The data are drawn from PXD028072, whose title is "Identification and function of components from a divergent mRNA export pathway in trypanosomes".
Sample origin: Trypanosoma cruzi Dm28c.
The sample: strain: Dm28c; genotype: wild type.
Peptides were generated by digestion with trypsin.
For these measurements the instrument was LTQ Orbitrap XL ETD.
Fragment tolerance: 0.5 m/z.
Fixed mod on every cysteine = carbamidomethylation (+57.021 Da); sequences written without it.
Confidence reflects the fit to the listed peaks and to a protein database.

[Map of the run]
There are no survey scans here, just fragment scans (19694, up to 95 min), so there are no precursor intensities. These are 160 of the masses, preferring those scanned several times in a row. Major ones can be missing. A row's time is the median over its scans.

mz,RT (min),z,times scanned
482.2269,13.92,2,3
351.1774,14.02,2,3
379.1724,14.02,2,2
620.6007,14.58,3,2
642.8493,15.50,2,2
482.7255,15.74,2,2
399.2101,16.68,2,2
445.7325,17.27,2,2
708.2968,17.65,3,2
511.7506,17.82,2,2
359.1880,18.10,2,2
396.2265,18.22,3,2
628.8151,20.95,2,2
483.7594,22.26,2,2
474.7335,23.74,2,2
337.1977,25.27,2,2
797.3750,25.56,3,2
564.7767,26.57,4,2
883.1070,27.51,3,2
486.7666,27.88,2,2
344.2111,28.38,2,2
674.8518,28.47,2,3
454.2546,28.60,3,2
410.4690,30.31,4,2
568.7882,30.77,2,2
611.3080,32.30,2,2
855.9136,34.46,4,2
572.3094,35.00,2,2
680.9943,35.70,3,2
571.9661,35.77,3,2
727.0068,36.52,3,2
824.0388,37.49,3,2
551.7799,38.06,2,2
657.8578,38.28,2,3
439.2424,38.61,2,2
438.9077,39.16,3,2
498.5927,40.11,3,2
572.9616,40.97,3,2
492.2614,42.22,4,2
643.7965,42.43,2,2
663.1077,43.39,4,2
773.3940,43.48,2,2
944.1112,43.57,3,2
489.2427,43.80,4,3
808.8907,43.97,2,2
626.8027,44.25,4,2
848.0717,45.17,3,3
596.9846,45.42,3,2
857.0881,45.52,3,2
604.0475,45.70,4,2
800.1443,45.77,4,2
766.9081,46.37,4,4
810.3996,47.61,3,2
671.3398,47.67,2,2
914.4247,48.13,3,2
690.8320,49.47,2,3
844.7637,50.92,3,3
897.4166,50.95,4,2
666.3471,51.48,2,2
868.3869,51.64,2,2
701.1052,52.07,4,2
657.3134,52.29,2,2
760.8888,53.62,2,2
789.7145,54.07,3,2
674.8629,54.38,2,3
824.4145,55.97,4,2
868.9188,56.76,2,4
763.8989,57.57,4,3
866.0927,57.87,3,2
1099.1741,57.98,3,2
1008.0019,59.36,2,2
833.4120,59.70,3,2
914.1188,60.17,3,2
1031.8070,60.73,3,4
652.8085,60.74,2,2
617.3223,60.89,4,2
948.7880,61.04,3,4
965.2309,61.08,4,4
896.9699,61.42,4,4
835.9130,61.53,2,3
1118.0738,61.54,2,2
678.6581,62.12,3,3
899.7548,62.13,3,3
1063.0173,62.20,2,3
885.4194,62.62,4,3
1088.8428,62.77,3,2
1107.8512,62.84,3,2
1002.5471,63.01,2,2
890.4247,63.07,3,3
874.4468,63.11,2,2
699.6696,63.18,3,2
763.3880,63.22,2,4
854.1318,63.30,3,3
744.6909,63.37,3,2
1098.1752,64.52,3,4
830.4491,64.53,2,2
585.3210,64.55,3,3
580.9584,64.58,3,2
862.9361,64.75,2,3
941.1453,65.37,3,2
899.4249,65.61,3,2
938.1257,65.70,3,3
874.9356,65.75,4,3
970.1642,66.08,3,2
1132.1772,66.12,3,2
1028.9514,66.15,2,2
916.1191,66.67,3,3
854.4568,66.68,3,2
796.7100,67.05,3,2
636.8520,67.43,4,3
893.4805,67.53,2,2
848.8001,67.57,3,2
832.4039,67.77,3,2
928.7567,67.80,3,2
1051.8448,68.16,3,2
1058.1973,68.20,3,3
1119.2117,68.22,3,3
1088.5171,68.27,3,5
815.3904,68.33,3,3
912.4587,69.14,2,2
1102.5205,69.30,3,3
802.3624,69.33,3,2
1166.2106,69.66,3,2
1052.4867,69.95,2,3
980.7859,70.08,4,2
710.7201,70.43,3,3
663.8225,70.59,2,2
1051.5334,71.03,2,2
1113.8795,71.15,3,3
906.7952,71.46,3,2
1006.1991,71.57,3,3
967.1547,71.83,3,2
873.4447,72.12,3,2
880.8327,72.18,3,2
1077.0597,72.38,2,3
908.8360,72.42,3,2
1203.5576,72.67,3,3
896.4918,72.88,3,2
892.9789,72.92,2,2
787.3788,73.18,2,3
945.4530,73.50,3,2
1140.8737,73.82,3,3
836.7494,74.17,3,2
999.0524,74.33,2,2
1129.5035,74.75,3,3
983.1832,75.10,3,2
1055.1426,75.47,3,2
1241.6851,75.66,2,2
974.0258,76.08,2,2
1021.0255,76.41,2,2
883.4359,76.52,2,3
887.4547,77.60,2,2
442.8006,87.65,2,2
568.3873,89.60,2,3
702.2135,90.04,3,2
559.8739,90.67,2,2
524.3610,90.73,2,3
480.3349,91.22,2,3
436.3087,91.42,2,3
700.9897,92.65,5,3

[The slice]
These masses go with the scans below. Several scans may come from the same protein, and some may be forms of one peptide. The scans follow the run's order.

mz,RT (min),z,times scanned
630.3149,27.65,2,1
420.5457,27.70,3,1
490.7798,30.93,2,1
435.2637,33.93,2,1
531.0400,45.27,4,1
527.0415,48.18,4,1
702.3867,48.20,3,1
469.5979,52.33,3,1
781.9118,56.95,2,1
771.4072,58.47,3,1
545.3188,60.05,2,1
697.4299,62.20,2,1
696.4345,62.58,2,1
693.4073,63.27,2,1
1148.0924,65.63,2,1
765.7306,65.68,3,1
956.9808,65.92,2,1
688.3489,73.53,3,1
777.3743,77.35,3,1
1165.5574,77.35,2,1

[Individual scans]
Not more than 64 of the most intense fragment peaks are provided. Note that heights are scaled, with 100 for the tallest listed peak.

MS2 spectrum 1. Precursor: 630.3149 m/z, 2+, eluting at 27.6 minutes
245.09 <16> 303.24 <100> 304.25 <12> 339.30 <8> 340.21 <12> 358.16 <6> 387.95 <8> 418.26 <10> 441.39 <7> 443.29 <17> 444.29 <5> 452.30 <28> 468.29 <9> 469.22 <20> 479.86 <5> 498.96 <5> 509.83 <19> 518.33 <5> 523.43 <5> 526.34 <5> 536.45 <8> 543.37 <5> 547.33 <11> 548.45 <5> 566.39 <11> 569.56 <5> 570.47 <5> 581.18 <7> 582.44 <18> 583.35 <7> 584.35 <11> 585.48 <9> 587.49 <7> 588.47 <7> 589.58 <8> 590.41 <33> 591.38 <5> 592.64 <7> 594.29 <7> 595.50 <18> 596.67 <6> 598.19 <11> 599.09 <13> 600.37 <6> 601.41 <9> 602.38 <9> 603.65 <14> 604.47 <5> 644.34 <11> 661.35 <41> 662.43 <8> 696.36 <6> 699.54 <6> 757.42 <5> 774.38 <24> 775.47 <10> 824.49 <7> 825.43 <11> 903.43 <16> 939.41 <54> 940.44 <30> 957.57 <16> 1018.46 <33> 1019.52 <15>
Leading candidate: QIDELNEDKR, probability 99%
Protein: 9,11-endoperoxide prostaglandin H2 reductase (TCDM_00490, V5BBS9)
Ion assignments: y2 at 303.24, b3-NH3 at 340.21, y6++ at 387.95, y3 at 418.26, y7++ at 452.30, b4-H2O at 468.29, b4-NH3 at 469.22, y8++ at 509.83, y4 at 547.33, y4 iso1 at 548.45, y9++ at 566.39, y5-NH3 at 644.34, y5 at 661.35, y5 iso1 at 662.43, b6-NH3 at 696.36, y6-NH3 at 757.42, y6 at 774.38, y6 iso1 at 775.47, b7-H2O at 824.49, b7-NH3 at 825.43, y7 at 903.43, b8-H2O at 939.41, b8-H2O iso1 at 940.44, b8 at 957.57, y8 at 1018.46, y8 iso1 at 1019.52

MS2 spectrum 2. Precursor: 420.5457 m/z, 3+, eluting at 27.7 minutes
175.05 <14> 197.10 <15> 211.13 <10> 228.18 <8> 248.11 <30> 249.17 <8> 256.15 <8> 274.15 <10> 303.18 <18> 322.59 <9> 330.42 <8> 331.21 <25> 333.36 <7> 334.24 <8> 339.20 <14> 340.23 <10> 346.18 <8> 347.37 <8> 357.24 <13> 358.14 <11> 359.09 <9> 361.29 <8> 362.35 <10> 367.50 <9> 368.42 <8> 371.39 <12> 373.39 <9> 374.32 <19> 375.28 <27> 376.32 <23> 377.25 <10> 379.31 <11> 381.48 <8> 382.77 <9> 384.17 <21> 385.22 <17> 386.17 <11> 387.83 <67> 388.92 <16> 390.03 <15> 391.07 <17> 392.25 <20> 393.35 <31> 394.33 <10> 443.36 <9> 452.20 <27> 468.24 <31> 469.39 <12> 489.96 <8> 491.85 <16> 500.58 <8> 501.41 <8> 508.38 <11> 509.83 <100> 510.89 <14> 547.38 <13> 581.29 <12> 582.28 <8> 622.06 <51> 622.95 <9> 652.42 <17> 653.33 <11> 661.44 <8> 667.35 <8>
Same neutral mass as scan 1, at another charge and at about the same time. The peaks in common include scan 1's y2, y4, y5, y6++, y7++ and y8++.
Leading candidate: QIDELNEDKR, probability 99%
Protein: 9,11-endoperoxide prostaglandin H2 reductase (TCDM_00490, V5BBS9)
Ion assignments: y1 at 175.05, y2 at 303.18, y5++ at 331.21, b3 or b6++ at 357.24, y6++ at 387.83, y7++ at 452.20, b4-H2O at 468.24, b4-H2O iso1 at 469.39, y8++ at 509.83, y4 at 547.38, y5 at 661.44

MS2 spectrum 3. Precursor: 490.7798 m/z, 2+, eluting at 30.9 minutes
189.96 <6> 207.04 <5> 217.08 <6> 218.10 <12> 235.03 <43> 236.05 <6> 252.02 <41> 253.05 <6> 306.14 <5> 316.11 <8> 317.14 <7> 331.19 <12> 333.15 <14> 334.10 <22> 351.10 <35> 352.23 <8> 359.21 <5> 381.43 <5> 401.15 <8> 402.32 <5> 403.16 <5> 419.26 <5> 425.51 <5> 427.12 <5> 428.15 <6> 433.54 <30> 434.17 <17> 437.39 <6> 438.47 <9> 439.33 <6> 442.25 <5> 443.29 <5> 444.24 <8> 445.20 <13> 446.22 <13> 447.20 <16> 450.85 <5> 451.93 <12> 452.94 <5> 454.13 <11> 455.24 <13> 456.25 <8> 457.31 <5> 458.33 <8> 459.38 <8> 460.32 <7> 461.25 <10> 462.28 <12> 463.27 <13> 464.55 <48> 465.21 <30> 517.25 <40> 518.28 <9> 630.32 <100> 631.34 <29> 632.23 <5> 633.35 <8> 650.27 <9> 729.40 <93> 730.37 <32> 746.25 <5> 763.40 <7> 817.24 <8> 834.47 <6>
Leading candidate: NHVLGEIAK, probability 99%
Protein: 9,11-endoperoxide prostaglandin H2 reductase (TCDM_00490, V5BBS9)
Ion assignments: y2 at 218.10, b2-NH3 at 235.03, b2 at 252.02, y3 at 331.19, b3-H2O at 333.15, b3-NH3 at 334.10, b3 at 351.10, b3 iso1 at 352.23, y8++ at 434.17, y4-H2O at 442.25, y4-NH3 at 443.29, b4-NH3 at 447.20, y5 at 517.25, y5 iso1 at 518.28, y6 at 630.32, y6 iso1 at 631.34, b6-NH3 at 633.35, b6 at 650.27, y7 at 729.40, y7 iso1 at 730.37, b7-NH3 at 746.25, b7 at 763.40, b8 at 834.47

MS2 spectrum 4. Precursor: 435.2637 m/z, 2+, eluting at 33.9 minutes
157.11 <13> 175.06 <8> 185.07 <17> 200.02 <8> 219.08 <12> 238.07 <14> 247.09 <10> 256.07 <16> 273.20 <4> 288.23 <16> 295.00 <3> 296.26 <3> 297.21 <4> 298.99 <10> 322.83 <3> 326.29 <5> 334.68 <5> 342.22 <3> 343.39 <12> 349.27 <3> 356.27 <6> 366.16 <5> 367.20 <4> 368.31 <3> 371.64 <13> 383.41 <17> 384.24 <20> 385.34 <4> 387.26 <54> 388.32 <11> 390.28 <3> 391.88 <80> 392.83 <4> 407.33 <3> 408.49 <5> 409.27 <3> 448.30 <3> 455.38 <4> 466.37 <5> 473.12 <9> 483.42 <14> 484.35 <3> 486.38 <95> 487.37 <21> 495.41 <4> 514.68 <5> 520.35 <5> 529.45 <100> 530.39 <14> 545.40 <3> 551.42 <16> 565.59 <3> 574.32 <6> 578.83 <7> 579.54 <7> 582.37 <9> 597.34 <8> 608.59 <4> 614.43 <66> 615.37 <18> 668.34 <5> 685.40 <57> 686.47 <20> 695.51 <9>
Leading candidate: SPAQVVIR, probability 99%
Protein: 9,11-endoperoxide prostaglandin H2 reductase (TCDM_00490, V5BBS9)
Ion assignments: a2 or y1-H2O at 157.11, y1 at 175.06, b2 at 185.07, b3-H2O at 238.07, b3 at 256.07, y2 at 288.23, y6++ at 343.39, b4-H2O at 366.16, b4 at 384.24, b4 iso1 at 385.34, y3 at 387.26, y3 iso1 at 388.32, y7++ at 391.88, b5 at 483.42, b5 iso1 at 484.35, y4 at 486.38, y4 iso1 at 487.37, b6 at 582.37, y5-NH3 at 597.34, y5 at 614.43, y5 iso1 at 615.37, y6 at 685.40, y6 iso1 at 686.47, b7 at 695.51

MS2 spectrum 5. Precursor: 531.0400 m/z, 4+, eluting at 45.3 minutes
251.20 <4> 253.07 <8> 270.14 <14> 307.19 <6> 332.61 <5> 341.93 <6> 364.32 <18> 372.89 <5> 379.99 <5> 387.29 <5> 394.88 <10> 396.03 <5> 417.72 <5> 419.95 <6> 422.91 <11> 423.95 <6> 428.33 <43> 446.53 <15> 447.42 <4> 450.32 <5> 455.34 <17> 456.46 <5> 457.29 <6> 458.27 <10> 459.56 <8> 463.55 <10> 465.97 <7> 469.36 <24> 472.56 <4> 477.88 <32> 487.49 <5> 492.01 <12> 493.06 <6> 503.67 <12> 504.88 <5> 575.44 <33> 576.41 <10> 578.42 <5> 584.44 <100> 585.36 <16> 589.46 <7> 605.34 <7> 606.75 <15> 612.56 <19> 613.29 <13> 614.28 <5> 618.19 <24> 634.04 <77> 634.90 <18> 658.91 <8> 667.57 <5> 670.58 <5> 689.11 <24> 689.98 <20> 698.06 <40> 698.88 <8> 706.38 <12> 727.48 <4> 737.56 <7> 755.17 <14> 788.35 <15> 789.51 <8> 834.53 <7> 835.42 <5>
Leading candidate: IRPM(ox)VNQVELHPLFQQR, probability 99%
Protein: 9,11-endoperoxide prostaglandin H2 reductase (TCDM_00490, V5BBS9)
Ion assignments: b2 at 270.14, b6++ at 364.32, y6++ at 394.88, b7++ at 428.33, b8++ at 477.88, y12+++ at 503.67, y9-H2O++ at 575.44, y9++ at 584.44, b5 at 613.29, b5 iso1 at 614.28, y15+++ at 618.19, y10++ at 634.04, y11++ at 698.06, b6 at 727.48, y12++ at 755.17, y6 at 788.35, y6 iso1 at 789.51

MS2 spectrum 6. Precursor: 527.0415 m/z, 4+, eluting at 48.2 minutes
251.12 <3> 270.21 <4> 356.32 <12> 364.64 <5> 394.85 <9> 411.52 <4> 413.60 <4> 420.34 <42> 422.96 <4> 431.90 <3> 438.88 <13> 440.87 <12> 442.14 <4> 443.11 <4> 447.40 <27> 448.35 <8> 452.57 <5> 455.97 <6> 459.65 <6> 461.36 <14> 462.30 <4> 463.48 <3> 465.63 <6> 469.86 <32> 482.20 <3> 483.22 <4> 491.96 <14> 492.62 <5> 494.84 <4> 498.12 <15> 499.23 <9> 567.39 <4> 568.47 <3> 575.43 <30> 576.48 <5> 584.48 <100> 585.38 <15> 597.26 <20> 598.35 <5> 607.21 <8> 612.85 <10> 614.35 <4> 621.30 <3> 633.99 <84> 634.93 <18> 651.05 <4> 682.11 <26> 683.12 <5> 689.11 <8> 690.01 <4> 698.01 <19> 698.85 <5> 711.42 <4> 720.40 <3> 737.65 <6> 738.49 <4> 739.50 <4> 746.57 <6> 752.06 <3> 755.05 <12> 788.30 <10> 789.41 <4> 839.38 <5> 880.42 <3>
Relative to scan 5, the neutral mass is about 15.99 Da lighter. Recurring here: that scan's b2, y6, y6++, y9++, y10++, y11++ and y12++. Shifted by that mass, divided by the ion's charge: that scan's b5 to 597.26, b6 to 711.42, b6++ to 356.32, b7++ to 420.34, b8++ to 469.86.
Leading candidate: IRPMVNQVELHPLFQQR, probability 99%
Protein: 9,11-endoperoxide prostaglandin H2 reductase (TCDM_00490, V5BBS9)
Ion assignments: b2 at 270.21, b6++ at 356.32, y6++ at 394.85, b7++ at 420.34, b8++ at 469.86, b4 at 498.12, y9-H2O++ at 575.43, y9++ at 584.48, b5 at 597.26, b5 iso1 at 598.35, y15+++ at 612.85, y10++ at 633.99, y11++ at 698.01, b6 at 711.42, y12++ at 755.05, y6 at 788.30, y6 iso1 at 789.41, b7 at 839.38

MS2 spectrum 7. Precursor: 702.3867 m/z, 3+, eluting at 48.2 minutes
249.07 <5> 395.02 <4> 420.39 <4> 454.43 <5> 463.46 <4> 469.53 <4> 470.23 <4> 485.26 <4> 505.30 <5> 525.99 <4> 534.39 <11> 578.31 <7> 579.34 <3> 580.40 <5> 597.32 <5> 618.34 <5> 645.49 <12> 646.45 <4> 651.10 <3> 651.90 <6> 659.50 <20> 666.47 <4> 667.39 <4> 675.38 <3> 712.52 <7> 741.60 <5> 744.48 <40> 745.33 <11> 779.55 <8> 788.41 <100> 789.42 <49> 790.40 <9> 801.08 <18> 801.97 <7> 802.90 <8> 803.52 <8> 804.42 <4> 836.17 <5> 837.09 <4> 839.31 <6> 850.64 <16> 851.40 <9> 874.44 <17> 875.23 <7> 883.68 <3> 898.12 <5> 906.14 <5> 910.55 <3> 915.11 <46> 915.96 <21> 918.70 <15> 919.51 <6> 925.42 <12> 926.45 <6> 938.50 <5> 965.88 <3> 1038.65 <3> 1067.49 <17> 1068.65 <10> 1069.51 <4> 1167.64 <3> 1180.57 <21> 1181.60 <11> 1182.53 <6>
The same neutral mass as scan 6, at another charge and at about the same time. Shared peaks include that scan's b5, b7 and y6.
Leading candidate: IRPMVNQVELHPLFQQR, probability 99%
Protein: 9,11-endoperoxide prostaglandin H2 reductase (TCDM_00490, V5BBS9)
Ion assignments: b9++ at 534.39, y4 at 578.31, b5 at 597.32, b11++ at 659.50, y6 at 788.41, y6 iso1 at 789.42, b7 at 839.31, y15++ at 918.70, y7 at 925.42, y7 iso1 at 926.45, b8 at 938.50, b16++ at 965.88, y8 at 1038.65, b9 at 1067.49, b9 iso1 at 1068.65, y9 at 1167.64, b10 at 1180.57, b10 iso1 at 1181.60

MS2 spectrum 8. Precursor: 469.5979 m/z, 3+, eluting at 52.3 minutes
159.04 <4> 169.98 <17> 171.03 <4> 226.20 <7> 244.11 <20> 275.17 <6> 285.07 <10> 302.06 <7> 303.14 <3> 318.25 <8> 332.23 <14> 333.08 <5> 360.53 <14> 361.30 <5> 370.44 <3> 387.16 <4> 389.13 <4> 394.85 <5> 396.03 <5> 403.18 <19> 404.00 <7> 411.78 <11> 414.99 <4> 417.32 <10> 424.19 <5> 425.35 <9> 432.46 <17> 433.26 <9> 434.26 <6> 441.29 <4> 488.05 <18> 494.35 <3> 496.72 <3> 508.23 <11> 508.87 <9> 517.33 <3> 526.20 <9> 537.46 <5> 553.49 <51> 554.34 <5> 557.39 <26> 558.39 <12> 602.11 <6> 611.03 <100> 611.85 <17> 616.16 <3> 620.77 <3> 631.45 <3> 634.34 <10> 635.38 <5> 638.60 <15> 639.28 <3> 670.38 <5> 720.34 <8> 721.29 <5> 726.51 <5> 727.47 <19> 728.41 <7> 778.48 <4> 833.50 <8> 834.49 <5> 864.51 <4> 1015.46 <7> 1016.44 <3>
Leading candidate: WDIQHGIVTIPK, probability 99%
Protein: 9,11-endoperoxide prostaglandin H2 reductase (TCDM_00490, V5BBS9)
Ion assignments: y2-H2O at 226.20, y2 at 244.11, b2 at 302.06, a3 at 387.16, y4-NH3 at 441.29, y9++ at 496.72, b4-NH3 or b9++ at 526.20, y10++ at 553.49, y5 at 557.39, y5 iso1 at 558.39, y11++ at 611.03, y6 at 670.38, y7 at 727.47, y7 iso1 at 728.41, y8 at 864.51

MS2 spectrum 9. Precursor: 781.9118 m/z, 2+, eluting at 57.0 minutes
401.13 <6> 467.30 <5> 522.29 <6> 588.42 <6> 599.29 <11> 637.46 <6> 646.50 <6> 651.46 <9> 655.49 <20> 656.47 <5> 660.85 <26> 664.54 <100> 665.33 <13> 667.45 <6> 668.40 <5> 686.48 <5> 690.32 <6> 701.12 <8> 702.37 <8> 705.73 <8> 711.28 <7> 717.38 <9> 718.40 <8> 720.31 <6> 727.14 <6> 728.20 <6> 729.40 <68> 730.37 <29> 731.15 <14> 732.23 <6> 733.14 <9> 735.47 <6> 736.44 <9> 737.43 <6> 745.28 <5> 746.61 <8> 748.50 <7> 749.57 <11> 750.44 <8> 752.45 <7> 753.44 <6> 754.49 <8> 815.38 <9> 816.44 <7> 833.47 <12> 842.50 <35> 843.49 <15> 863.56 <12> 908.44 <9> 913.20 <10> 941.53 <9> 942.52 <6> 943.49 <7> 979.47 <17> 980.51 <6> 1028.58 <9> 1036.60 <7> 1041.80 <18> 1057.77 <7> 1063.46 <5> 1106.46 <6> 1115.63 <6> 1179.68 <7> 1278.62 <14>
Leading candidate: NAVVSIAQEEFLSR, probability 90%
Protein: MIF4G domain-containing protein (TCDM_13869, V5DJ79)
Ion assignments: y4 at 522.29, b7-H2O at 637.46, y5 at 651.46, b7 at 655.49, b7 iso1 at 656.47, y7 at 908.44, y8 at 979.47, y8 iso1 at 980.51, b10 at 1041.80, y10 at 1179.68, y11 at 1278.62

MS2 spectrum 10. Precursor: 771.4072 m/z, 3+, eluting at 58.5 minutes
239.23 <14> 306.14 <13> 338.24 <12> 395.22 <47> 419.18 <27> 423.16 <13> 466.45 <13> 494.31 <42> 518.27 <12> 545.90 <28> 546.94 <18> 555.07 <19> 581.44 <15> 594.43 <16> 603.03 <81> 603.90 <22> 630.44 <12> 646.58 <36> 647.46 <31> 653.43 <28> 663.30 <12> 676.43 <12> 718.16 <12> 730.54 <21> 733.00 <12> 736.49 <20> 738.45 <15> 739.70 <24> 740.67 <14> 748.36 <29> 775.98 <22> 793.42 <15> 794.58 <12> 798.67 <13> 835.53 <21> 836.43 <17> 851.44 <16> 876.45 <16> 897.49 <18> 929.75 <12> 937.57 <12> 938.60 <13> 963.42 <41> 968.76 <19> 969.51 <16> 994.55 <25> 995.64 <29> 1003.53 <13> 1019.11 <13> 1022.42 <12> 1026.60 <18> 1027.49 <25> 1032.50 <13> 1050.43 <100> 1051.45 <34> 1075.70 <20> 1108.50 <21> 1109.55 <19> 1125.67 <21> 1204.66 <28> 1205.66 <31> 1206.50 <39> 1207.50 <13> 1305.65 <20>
Leading candidate: QHNIAVTAWSPLGSGYEAGILK, probability 90%
Protein: 9,11-endoperoxide prostaglandin H2 reductase (TCDM_00490, V5BBS9)
Ion assignments: y12++ at 603.03, y6 at 630.44, y13++ at 646.58, b6 at 663.30, y14-H2O++ at 730.54, y14++ at 739.70, y7 at 793.42, b8 at 835.53, b17-H2O++ at 897.49, y9 at 937.57, y10 at 994.55, b9-H2O at 1003.53, b20++ at 1027.49, b10 at 1108.50, y12 at 1204.66, b11 at 1205.66

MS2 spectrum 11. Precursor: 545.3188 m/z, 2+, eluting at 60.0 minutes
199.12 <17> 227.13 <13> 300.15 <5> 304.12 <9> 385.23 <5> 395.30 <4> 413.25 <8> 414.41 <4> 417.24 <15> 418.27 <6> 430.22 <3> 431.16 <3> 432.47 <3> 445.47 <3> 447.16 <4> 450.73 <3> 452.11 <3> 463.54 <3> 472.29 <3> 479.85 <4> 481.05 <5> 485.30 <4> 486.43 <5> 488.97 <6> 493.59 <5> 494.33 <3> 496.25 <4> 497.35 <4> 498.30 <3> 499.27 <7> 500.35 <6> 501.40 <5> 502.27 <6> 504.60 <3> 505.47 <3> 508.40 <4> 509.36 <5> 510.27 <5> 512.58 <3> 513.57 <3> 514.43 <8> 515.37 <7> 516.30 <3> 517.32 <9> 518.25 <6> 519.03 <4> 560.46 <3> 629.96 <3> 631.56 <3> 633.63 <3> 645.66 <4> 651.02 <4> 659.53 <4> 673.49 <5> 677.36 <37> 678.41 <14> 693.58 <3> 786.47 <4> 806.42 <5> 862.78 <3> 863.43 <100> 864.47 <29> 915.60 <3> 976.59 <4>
Leading candidate: LLGEFLIER, probability 99%
Protein: WDR36/Utp21 N-terminal domain-containing protein (TCDM_02227, V5BS01)
Ion assignments: a2 at 199.12, b2 at 227.13, y2 at 304.12, a4 at 385.23, b4 at 413.25, y3 at 417.24, y3 iso1 at 418.27, b6 at 673.49, y5 at 677.36, y5 iso1 at 678.41, b7 at 786.47, y6 at 806.42, y7 at 863.43, y7 iso1 at 864.47, b8 at 915.60, y8 at 976.59

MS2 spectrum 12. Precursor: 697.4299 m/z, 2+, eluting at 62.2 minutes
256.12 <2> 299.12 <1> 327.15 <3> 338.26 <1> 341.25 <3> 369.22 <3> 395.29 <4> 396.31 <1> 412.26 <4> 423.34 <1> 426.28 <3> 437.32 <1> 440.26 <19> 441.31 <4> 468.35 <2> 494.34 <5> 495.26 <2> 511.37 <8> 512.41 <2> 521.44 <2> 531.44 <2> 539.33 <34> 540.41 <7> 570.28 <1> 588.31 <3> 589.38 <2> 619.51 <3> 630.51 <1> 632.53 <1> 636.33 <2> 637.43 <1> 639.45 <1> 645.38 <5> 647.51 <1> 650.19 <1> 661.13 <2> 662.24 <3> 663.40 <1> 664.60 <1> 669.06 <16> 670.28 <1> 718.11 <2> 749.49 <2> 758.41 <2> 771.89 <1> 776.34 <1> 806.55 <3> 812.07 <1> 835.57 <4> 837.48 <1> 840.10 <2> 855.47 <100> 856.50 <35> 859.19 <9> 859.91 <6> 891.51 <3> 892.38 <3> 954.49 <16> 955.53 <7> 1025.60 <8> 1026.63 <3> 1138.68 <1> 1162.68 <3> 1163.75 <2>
Leading candidate: GVVLAVPLGGSLVGR, probability 99%
Protein: Uncharacterized protein (TCDM_04319, V5BH81)
Ion assignments: a4 at 341.25, b4 at 369.22, a5 at 412.26, y4-H2O at 426.28, b5 at 440.26, b5 iso1 at 441.31, a6 at 511.37, b6-H2O at 521.44, y5 at 531.44, b6 at 539.33, b6 iso1 at 540.41, y6 at 588.31, y6 iso1 at 589.38, y13++ at 619.51, y7 at 645.38, y14++ at 669.06, b8 at 749.49, b9 at 806.55, a10 at 835.57, y9 at 855.47, y9 iso1 at 856.50, y10 at 954.49, y10 iso1 at 955.53, y11 at 1025.60, y11 iso1 at 1026.63, b13 at 1162.68, b13 iso1 at 1163.75

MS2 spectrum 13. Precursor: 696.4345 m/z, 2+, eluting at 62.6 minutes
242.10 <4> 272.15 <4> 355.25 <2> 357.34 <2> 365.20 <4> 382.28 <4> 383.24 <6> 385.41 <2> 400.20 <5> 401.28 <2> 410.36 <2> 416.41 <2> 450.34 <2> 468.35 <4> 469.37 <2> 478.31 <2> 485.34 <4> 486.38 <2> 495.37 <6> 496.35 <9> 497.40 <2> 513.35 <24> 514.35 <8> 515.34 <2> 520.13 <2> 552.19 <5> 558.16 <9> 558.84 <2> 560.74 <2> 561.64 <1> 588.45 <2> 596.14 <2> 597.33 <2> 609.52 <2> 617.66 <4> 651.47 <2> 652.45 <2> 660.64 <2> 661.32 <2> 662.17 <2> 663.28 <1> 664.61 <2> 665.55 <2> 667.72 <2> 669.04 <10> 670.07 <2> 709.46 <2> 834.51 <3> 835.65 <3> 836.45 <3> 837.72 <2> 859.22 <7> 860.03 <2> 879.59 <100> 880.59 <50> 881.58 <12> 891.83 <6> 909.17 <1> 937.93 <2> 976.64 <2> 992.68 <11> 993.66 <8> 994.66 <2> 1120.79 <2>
Leading candidate: SALQLPVPAVGLVK, probability 99%
Protein: Uncharacterized protein (TCDM_04319, V5BH81)
Ion assignments: b3 at 272.15, b4-H2O at 382.28, b4-NH3 at 383.24, b4 at 400.20, b4 iso1 at 401.28, y4 at 416.41, a5 at 485.34, b5-H2O at 495.37, b5-NH3 at 496.35, b5 at 513.35, b5 iso1 at 514.35, y12++ at 617.66, y7-H2O at 665.55, b7 at 709.46, y9 at 879.59, y9 iso1 at 880.59, b10 at 976.64, y10 at 992.68, y10 iso1 at 993.66

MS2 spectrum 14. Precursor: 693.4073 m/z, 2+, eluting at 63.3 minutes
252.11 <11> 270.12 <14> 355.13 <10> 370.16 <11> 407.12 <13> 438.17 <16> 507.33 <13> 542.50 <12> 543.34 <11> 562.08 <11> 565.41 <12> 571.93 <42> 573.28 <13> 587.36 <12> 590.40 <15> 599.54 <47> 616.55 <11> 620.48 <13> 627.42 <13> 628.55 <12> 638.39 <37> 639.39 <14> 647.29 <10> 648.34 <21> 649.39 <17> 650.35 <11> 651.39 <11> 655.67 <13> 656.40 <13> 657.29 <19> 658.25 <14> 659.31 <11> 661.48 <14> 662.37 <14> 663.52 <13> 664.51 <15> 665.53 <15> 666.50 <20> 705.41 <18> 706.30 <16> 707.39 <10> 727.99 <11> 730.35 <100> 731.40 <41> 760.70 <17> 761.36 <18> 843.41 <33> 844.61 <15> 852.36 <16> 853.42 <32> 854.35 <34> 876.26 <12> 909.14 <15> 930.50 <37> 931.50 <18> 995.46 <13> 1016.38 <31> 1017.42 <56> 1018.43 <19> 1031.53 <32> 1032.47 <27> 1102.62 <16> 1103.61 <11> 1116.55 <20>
Leading candidate: VALATSIPLLMEK, probability 99%
Protein: Radial spoke head protein 9 homolog (TCDM_01558, V5B8M6)
Ion assignments: b4 at 355.13, y3 at 407.12, b5-H2O at 438.17, b7-H2O at 638.39, b7-H2O iso1 at 639.39, b7 at 656.40, y6 at 730.35, y6 iso1 at 731.40, y7 at 843.41, y7 iso1 at 844.61, y8 at 930.50, y8 iso1 at 931.50, y9 at 1031.53, y10 at 1102.62, y10 iso1 at 1103.61

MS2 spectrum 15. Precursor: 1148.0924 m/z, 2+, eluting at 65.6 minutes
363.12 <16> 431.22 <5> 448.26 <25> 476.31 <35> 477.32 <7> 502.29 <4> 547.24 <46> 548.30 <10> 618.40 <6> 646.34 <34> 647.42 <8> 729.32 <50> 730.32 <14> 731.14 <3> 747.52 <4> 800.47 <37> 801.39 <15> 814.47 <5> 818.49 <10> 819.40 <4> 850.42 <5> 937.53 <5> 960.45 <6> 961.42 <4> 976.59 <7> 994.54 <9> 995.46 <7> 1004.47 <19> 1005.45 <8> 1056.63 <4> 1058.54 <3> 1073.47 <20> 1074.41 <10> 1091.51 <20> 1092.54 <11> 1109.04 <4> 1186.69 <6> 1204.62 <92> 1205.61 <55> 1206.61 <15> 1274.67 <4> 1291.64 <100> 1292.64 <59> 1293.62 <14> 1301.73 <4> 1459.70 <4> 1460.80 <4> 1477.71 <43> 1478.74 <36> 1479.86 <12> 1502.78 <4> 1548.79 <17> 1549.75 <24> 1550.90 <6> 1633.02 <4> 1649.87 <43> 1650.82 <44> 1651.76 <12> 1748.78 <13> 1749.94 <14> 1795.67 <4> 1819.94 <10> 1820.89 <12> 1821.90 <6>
Compared with scan 10, this peptide measures about 17.03 Da lighter. Recurring here: that scan's y9, y10 and y12. Shifted by that mass: that scan's b6 to 646.34, b8 to 818.49, b10 to 1091.51.
Leading candidate: (pyro)-QHNIAVTAWSPLGSGYEAGILK, probability 99%
Protein: 9,11-endoperoxide prostaglandin H2 reductase (TCDM_00490, V5BBS9)
Ion assignments: b3 at 363.12, a4 at 448.26, b4 at 476.31, b4 iso1 at 477.32, b5 at 547.24, b5 iso1 at 548.30, a6 at 618.40, b6 at 646.34, b6 iso1 at 647.42, b7-H2O at 729.32, b7 at 747.52, b8-H2O at 800.47, b8 at 818.49, b8 iso1 at 819.40, y8 at 850.42, y9 at 937.53, y10 at 994.54, y10 iso1 at 995.46, b9 at 1004.47, b9 iso1 at 1005.45, b10-H2O at 1073.47, b10 at 1091.51, b10 iso1 at 1092.54, y12-H2O at 1186.69, y12 at 1204.62, y12 iso1 at 1205.61, y13-NH3 at 1274.67, y13 at 1291.64, y13 iso1 at 1292.64, b12 at 1301.73, y14-H2O at 1459.70, y14 at 1477.71, y14 iso1 at 1478.74, b15 at 1502.78, y15 at 1548.79, y16 at 1649.87, y16 iso1 at 1650.82, y17 at 1748.78, y17 iso1 at 1749.94, y18 at 1819.94, y18 iso1 at 1820.89

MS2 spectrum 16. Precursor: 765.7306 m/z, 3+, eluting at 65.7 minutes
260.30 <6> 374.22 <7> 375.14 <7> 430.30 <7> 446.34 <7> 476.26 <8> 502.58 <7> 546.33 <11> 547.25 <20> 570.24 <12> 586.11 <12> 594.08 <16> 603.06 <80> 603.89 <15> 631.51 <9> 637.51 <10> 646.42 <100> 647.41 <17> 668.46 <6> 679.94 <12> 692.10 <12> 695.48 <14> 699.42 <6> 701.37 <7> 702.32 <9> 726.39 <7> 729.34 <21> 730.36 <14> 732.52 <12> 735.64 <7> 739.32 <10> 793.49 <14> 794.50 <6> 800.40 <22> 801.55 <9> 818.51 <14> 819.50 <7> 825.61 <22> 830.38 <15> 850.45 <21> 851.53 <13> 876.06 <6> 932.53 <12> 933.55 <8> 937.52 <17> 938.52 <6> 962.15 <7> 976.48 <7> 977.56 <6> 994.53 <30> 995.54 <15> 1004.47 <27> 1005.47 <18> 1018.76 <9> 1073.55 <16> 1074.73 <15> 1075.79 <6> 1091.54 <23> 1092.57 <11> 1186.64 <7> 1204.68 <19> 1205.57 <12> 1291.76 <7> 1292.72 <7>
The same neutral mass as scan 15, at another charge and at about the same time. The peaks in common include scan 15's b8, b9, b10, y8, y9, y10, y12 and y13.
Leading candidate: (pyro)-QHNIAVTAWSPLGSGYEAGILK, probability 99%
Protein: 9,11-endoperoxide prostaglandin H2 reductase (TCDM_00490, V5BBS9)
Ion assignments: y2 at 260.30, b7++ at 374.22, y4 at 430.30, b4 at 476.26, b10++ at 546.33, b5 at 547.25, y12++ at 603.06, y13-H2O++ at 637.51, y13++ or b6 at 646.42, b13++ at 679.94, b7-H2O at 729.34, y14++ at 739.32, y7 at 793.49, y7 iso1 at 794.50, b8-H2O at 800.40, b8-H2O iso1 at 801.55, b8 at 818.51, b8 iso1 at 819.50, y16++ at 825.61, y8 at 850.45, y8 iso1 at 851.53, y9 at 937.52, y9 iso1 at 938.52, b19++ at 962.15, y10 at 994.53, y10 iso1 at 995.54, b9 at 1004.47, b9 iso1 at 1005.47, b20++ at 1018.76, b10-H2O at 1073.55, b10 at 1091.54, y12-H2O at 1186.64, y12 at 1204.68, y12 iso1 at 1205.57, y13 at 1291.76, y13 iso1 at 1292.72

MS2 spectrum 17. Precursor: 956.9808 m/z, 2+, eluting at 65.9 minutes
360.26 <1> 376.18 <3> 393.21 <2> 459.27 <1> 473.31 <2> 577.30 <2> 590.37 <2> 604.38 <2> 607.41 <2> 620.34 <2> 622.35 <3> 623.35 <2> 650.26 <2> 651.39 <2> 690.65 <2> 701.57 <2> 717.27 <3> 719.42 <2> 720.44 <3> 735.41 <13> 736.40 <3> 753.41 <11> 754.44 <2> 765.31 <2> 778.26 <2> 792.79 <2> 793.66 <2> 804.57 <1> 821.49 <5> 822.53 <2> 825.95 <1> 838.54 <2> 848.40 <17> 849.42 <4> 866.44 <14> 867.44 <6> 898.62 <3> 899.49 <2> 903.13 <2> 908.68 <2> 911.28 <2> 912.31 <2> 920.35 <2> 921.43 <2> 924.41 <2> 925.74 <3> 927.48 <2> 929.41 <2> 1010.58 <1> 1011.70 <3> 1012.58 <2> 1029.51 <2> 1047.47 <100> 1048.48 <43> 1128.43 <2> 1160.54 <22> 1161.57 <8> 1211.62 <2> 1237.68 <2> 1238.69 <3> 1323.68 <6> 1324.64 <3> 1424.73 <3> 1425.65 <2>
Leading candidate: LFDLTYIPETSEDTLR, probability 90%
Protein: Uncharacterized protein (TCDM_04319, V5BH81)
Ion assignments: b3 at 376.18, b5 at 590.37, y6 at 720.44, b6-H2O at 735.41, b6-H2O iso1 at 736.40, b6 at 753.41, b6 iso1 at 754.44, y7 at 821.49, y7 iso1 at 822.53, b7-H2O at 848.40, b7-H2O iso1 at 849.42, b7 at 866.44, b7 iso1 at 867.44, y9-H2O at 1029.51, y9 at 1047.47, y9 iso1 at 1048.48, y10 at 1160.54, y10 iso1 at 1161.57, y11 at 1323.68, y11 iso1 at 1324.64, y12 at 1424.73, y12 iso1 at 1425.65

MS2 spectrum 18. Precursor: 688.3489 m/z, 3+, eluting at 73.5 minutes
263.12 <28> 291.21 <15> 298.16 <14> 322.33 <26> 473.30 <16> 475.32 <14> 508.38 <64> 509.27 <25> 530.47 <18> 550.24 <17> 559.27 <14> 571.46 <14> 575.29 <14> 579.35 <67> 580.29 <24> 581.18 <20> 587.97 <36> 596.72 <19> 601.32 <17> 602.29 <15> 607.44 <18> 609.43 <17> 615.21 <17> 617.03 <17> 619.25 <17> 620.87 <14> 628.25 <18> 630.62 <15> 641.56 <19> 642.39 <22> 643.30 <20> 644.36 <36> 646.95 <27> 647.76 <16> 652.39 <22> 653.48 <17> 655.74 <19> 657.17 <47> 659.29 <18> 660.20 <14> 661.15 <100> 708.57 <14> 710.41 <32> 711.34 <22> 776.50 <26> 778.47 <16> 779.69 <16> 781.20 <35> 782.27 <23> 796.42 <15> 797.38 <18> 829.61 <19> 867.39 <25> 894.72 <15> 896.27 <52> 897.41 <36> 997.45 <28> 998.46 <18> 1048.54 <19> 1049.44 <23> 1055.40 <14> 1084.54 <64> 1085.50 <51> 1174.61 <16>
Leading candidate: none found

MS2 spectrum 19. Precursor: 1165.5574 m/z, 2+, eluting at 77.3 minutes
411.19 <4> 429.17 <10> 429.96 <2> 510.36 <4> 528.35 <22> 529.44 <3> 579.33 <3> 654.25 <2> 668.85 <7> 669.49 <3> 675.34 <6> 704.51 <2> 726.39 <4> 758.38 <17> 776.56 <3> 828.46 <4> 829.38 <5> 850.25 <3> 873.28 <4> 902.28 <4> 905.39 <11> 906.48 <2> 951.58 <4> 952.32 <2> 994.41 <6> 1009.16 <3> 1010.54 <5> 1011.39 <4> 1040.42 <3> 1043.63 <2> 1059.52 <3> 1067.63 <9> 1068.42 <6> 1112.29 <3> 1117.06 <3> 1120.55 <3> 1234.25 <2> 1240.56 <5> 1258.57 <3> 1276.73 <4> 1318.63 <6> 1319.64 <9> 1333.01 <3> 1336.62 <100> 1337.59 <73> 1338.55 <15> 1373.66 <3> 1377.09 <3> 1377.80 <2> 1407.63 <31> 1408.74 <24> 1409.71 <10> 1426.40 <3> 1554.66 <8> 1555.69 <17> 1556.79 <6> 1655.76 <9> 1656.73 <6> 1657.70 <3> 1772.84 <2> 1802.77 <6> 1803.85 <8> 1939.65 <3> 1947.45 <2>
Leading candidate: (ac)-SLADVFTFAPATGHFFSTSER, probability 99%
Protein: Radial spoke head protein 9 homolog (TCDM_01558, V5B8M6)
Ion assignments: b4-H2O at 411.19, b4 at 429.17, b5-H2O at 510.36, b5 at 528.35, b5 iso1 at 529.44, y5 at 579.33, y12++ at 668.85, b6 at 675.34, y13++ at 704.51, y6 at 726.39, b7-H2O at 758.38, y15++ at 828.46, y7 at 873.28, b8-H2O at 905.39, b8-H2O iso1 at 906.48, y17++ at 951.58, b9 at 994.41, y18++ at 1009.16, y8 at 1010.54, y8 iso1 at 1011.39, y9 at 1067.63, y12-H2O at 1318.63, y12-NH3 at 1319.64, y12 at 1336.62, y12 iso1 at 1337.59, y13 at 1407.63, y13 iso1 at 1408.74, y14 at 1554.66, y15 at 1655.76, y15 iso1 at 1656.73, y16 at 1802.77

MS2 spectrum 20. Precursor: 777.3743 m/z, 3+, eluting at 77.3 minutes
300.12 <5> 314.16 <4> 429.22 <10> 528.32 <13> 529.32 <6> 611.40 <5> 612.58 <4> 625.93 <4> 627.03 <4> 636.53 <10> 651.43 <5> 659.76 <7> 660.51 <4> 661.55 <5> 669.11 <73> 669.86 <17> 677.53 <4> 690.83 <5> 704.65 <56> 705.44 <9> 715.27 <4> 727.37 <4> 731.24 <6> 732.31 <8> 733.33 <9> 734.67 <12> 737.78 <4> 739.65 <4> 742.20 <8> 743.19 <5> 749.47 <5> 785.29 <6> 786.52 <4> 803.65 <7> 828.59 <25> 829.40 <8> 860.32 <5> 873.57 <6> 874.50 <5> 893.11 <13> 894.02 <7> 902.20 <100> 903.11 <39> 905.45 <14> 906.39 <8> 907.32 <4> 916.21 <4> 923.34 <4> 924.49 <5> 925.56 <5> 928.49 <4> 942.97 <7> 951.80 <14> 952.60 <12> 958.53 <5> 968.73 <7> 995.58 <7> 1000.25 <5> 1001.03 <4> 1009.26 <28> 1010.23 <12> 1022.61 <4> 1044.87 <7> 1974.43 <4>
Same neutral mass as scan 19, in a different charge state and at about the same time. Recurring here: that scan's b4, b5, y7, y12++, y13++, y15++, y17++ and y18++.
Leading candidate: (ac)-SLADVFTFAPATGHFFSTSER, probability 90%
Protein: Radial spoke head protein 9 homolog (TCDM_01558, V5B8M6)
Ion assignments: b3 at 314.16, b4 at 429.22, b5 at 528.32, b5 iso1 at 529.32, y11-H2O++ at 611.40, y12++ at 669.11, y13++ at 704.65, y20+++ at 734.67, y15++ at 828.59, y7 at 873.57, y16-H2O++ at 893.11, y16++ at 902.20, b8-H2O at 905.45, b8-H2O iso1 at 906.39, b8 at 923.34, y17++ at 951.80, y18++ at 1009.26

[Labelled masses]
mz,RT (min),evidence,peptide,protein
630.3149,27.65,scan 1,QIDELNEDKR,"9,11-endoperoxide prostaglandin H2 reductase (V5BBS9)"
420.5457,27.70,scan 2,QIDELNEDKR,"9,11-endoperoxide prostaglandin H2 reductase (V5BBS9)"
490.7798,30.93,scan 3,NHVLGEIAK,"9,11-endoperoxide prostaglandin H2 reductase (V5BBS9)"
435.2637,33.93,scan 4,SPAQVVIR,"9,11-endoperoxide prostaglandin H2 reductase (V5BBS9)"
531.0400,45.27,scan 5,IRPM(ox)VNQVELHPLFQQR,"9,11-endoperoxide prostaglandin H2 reductase (V5BBS9)"
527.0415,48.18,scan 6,IRPMVNQVELHPLFQQR,"9,11-endoperoxide prostaglandin H2 reductase (V5BBS9)"
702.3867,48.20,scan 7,IRPMVNQVELHPLFQQR,"9,11-endoperoxide prostaglandin H2 reductase (V5BBS9)"
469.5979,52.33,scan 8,WDIQHGIVTIPK,"9,11-endoperoxide prostaglandin H2 reductase (V5BBS9)"
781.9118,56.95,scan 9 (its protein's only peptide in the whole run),NAVVSIAQEEFLSR,MIF4G domain-containing protein (V5DJ79) (rests on one peptide)
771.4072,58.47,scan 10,QHNIAVTAWSPLGSGYEAGILK,"9,11-endoperoxide prostaglandin H2 reductase (V5BBS9)"
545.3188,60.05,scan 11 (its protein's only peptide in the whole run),LLGEFLIER,WDR36/Utp21 N-terminal domain-containing protein (V5BS01) (rests on one peptide)
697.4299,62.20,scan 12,GVVLAVPLGGSLVGR,Uncharacterized protein (V5BH81)
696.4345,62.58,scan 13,SALQLPVPAVGLVK,Uncharacterized protein (V5BH81)
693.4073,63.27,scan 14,VALATSIPLLMEK,Radial spoke head protein 9 homolog (V5B8M6)
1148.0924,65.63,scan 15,(pyro)-QHNIAVTAWSPLGSGYEAGILK,"9,11-endoperoxide prostaglandin H2 reductase (V5BBS9)"
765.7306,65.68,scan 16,(pyro)-QHNIAVTAWSPLGSGYEAGILK,"9,11-endoperoxide prostaglandin H2 reductase (V5BBS9)"
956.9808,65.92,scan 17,LFDLTYIPETSEDTLR,Uncharacterized protein (V5BH81)
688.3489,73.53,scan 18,unknown,-
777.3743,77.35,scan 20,(ac)-SLADVFTFAPATGHFFSTSER,Radial spoke head protein 9 homolog (V5B8M6)
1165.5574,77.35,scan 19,(ac)-SLADVFTFAPATGHFFSTSER,Radial spoke head protein 9 homolog (V5B8M6)

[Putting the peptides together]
- Scans 1, 2, 3, 4, 5, 6, 7, 8, 10, 15 and 16: 6 peptides of 9,11-endoperoxide prostaglandin H2 reductase (TCDM_00490, V5BBS9). These scans cover residues 156-172, 180-210, 215-234 and 259-268 of its 282 residues.
- Scans 12, 13 and 17: 3 peptides of Uncharacterized protein (TCDM_04319, V5BH81). These scans cover residues 362-376, 426-439 and 520-535 of its 662 residues.
- Scans 14, 19 and 20: 2 peptides of Radial spoke head protein 9 homolog (TCDM_01558, V5B8M6). These scans cover residues 2-35 of its 297 residues.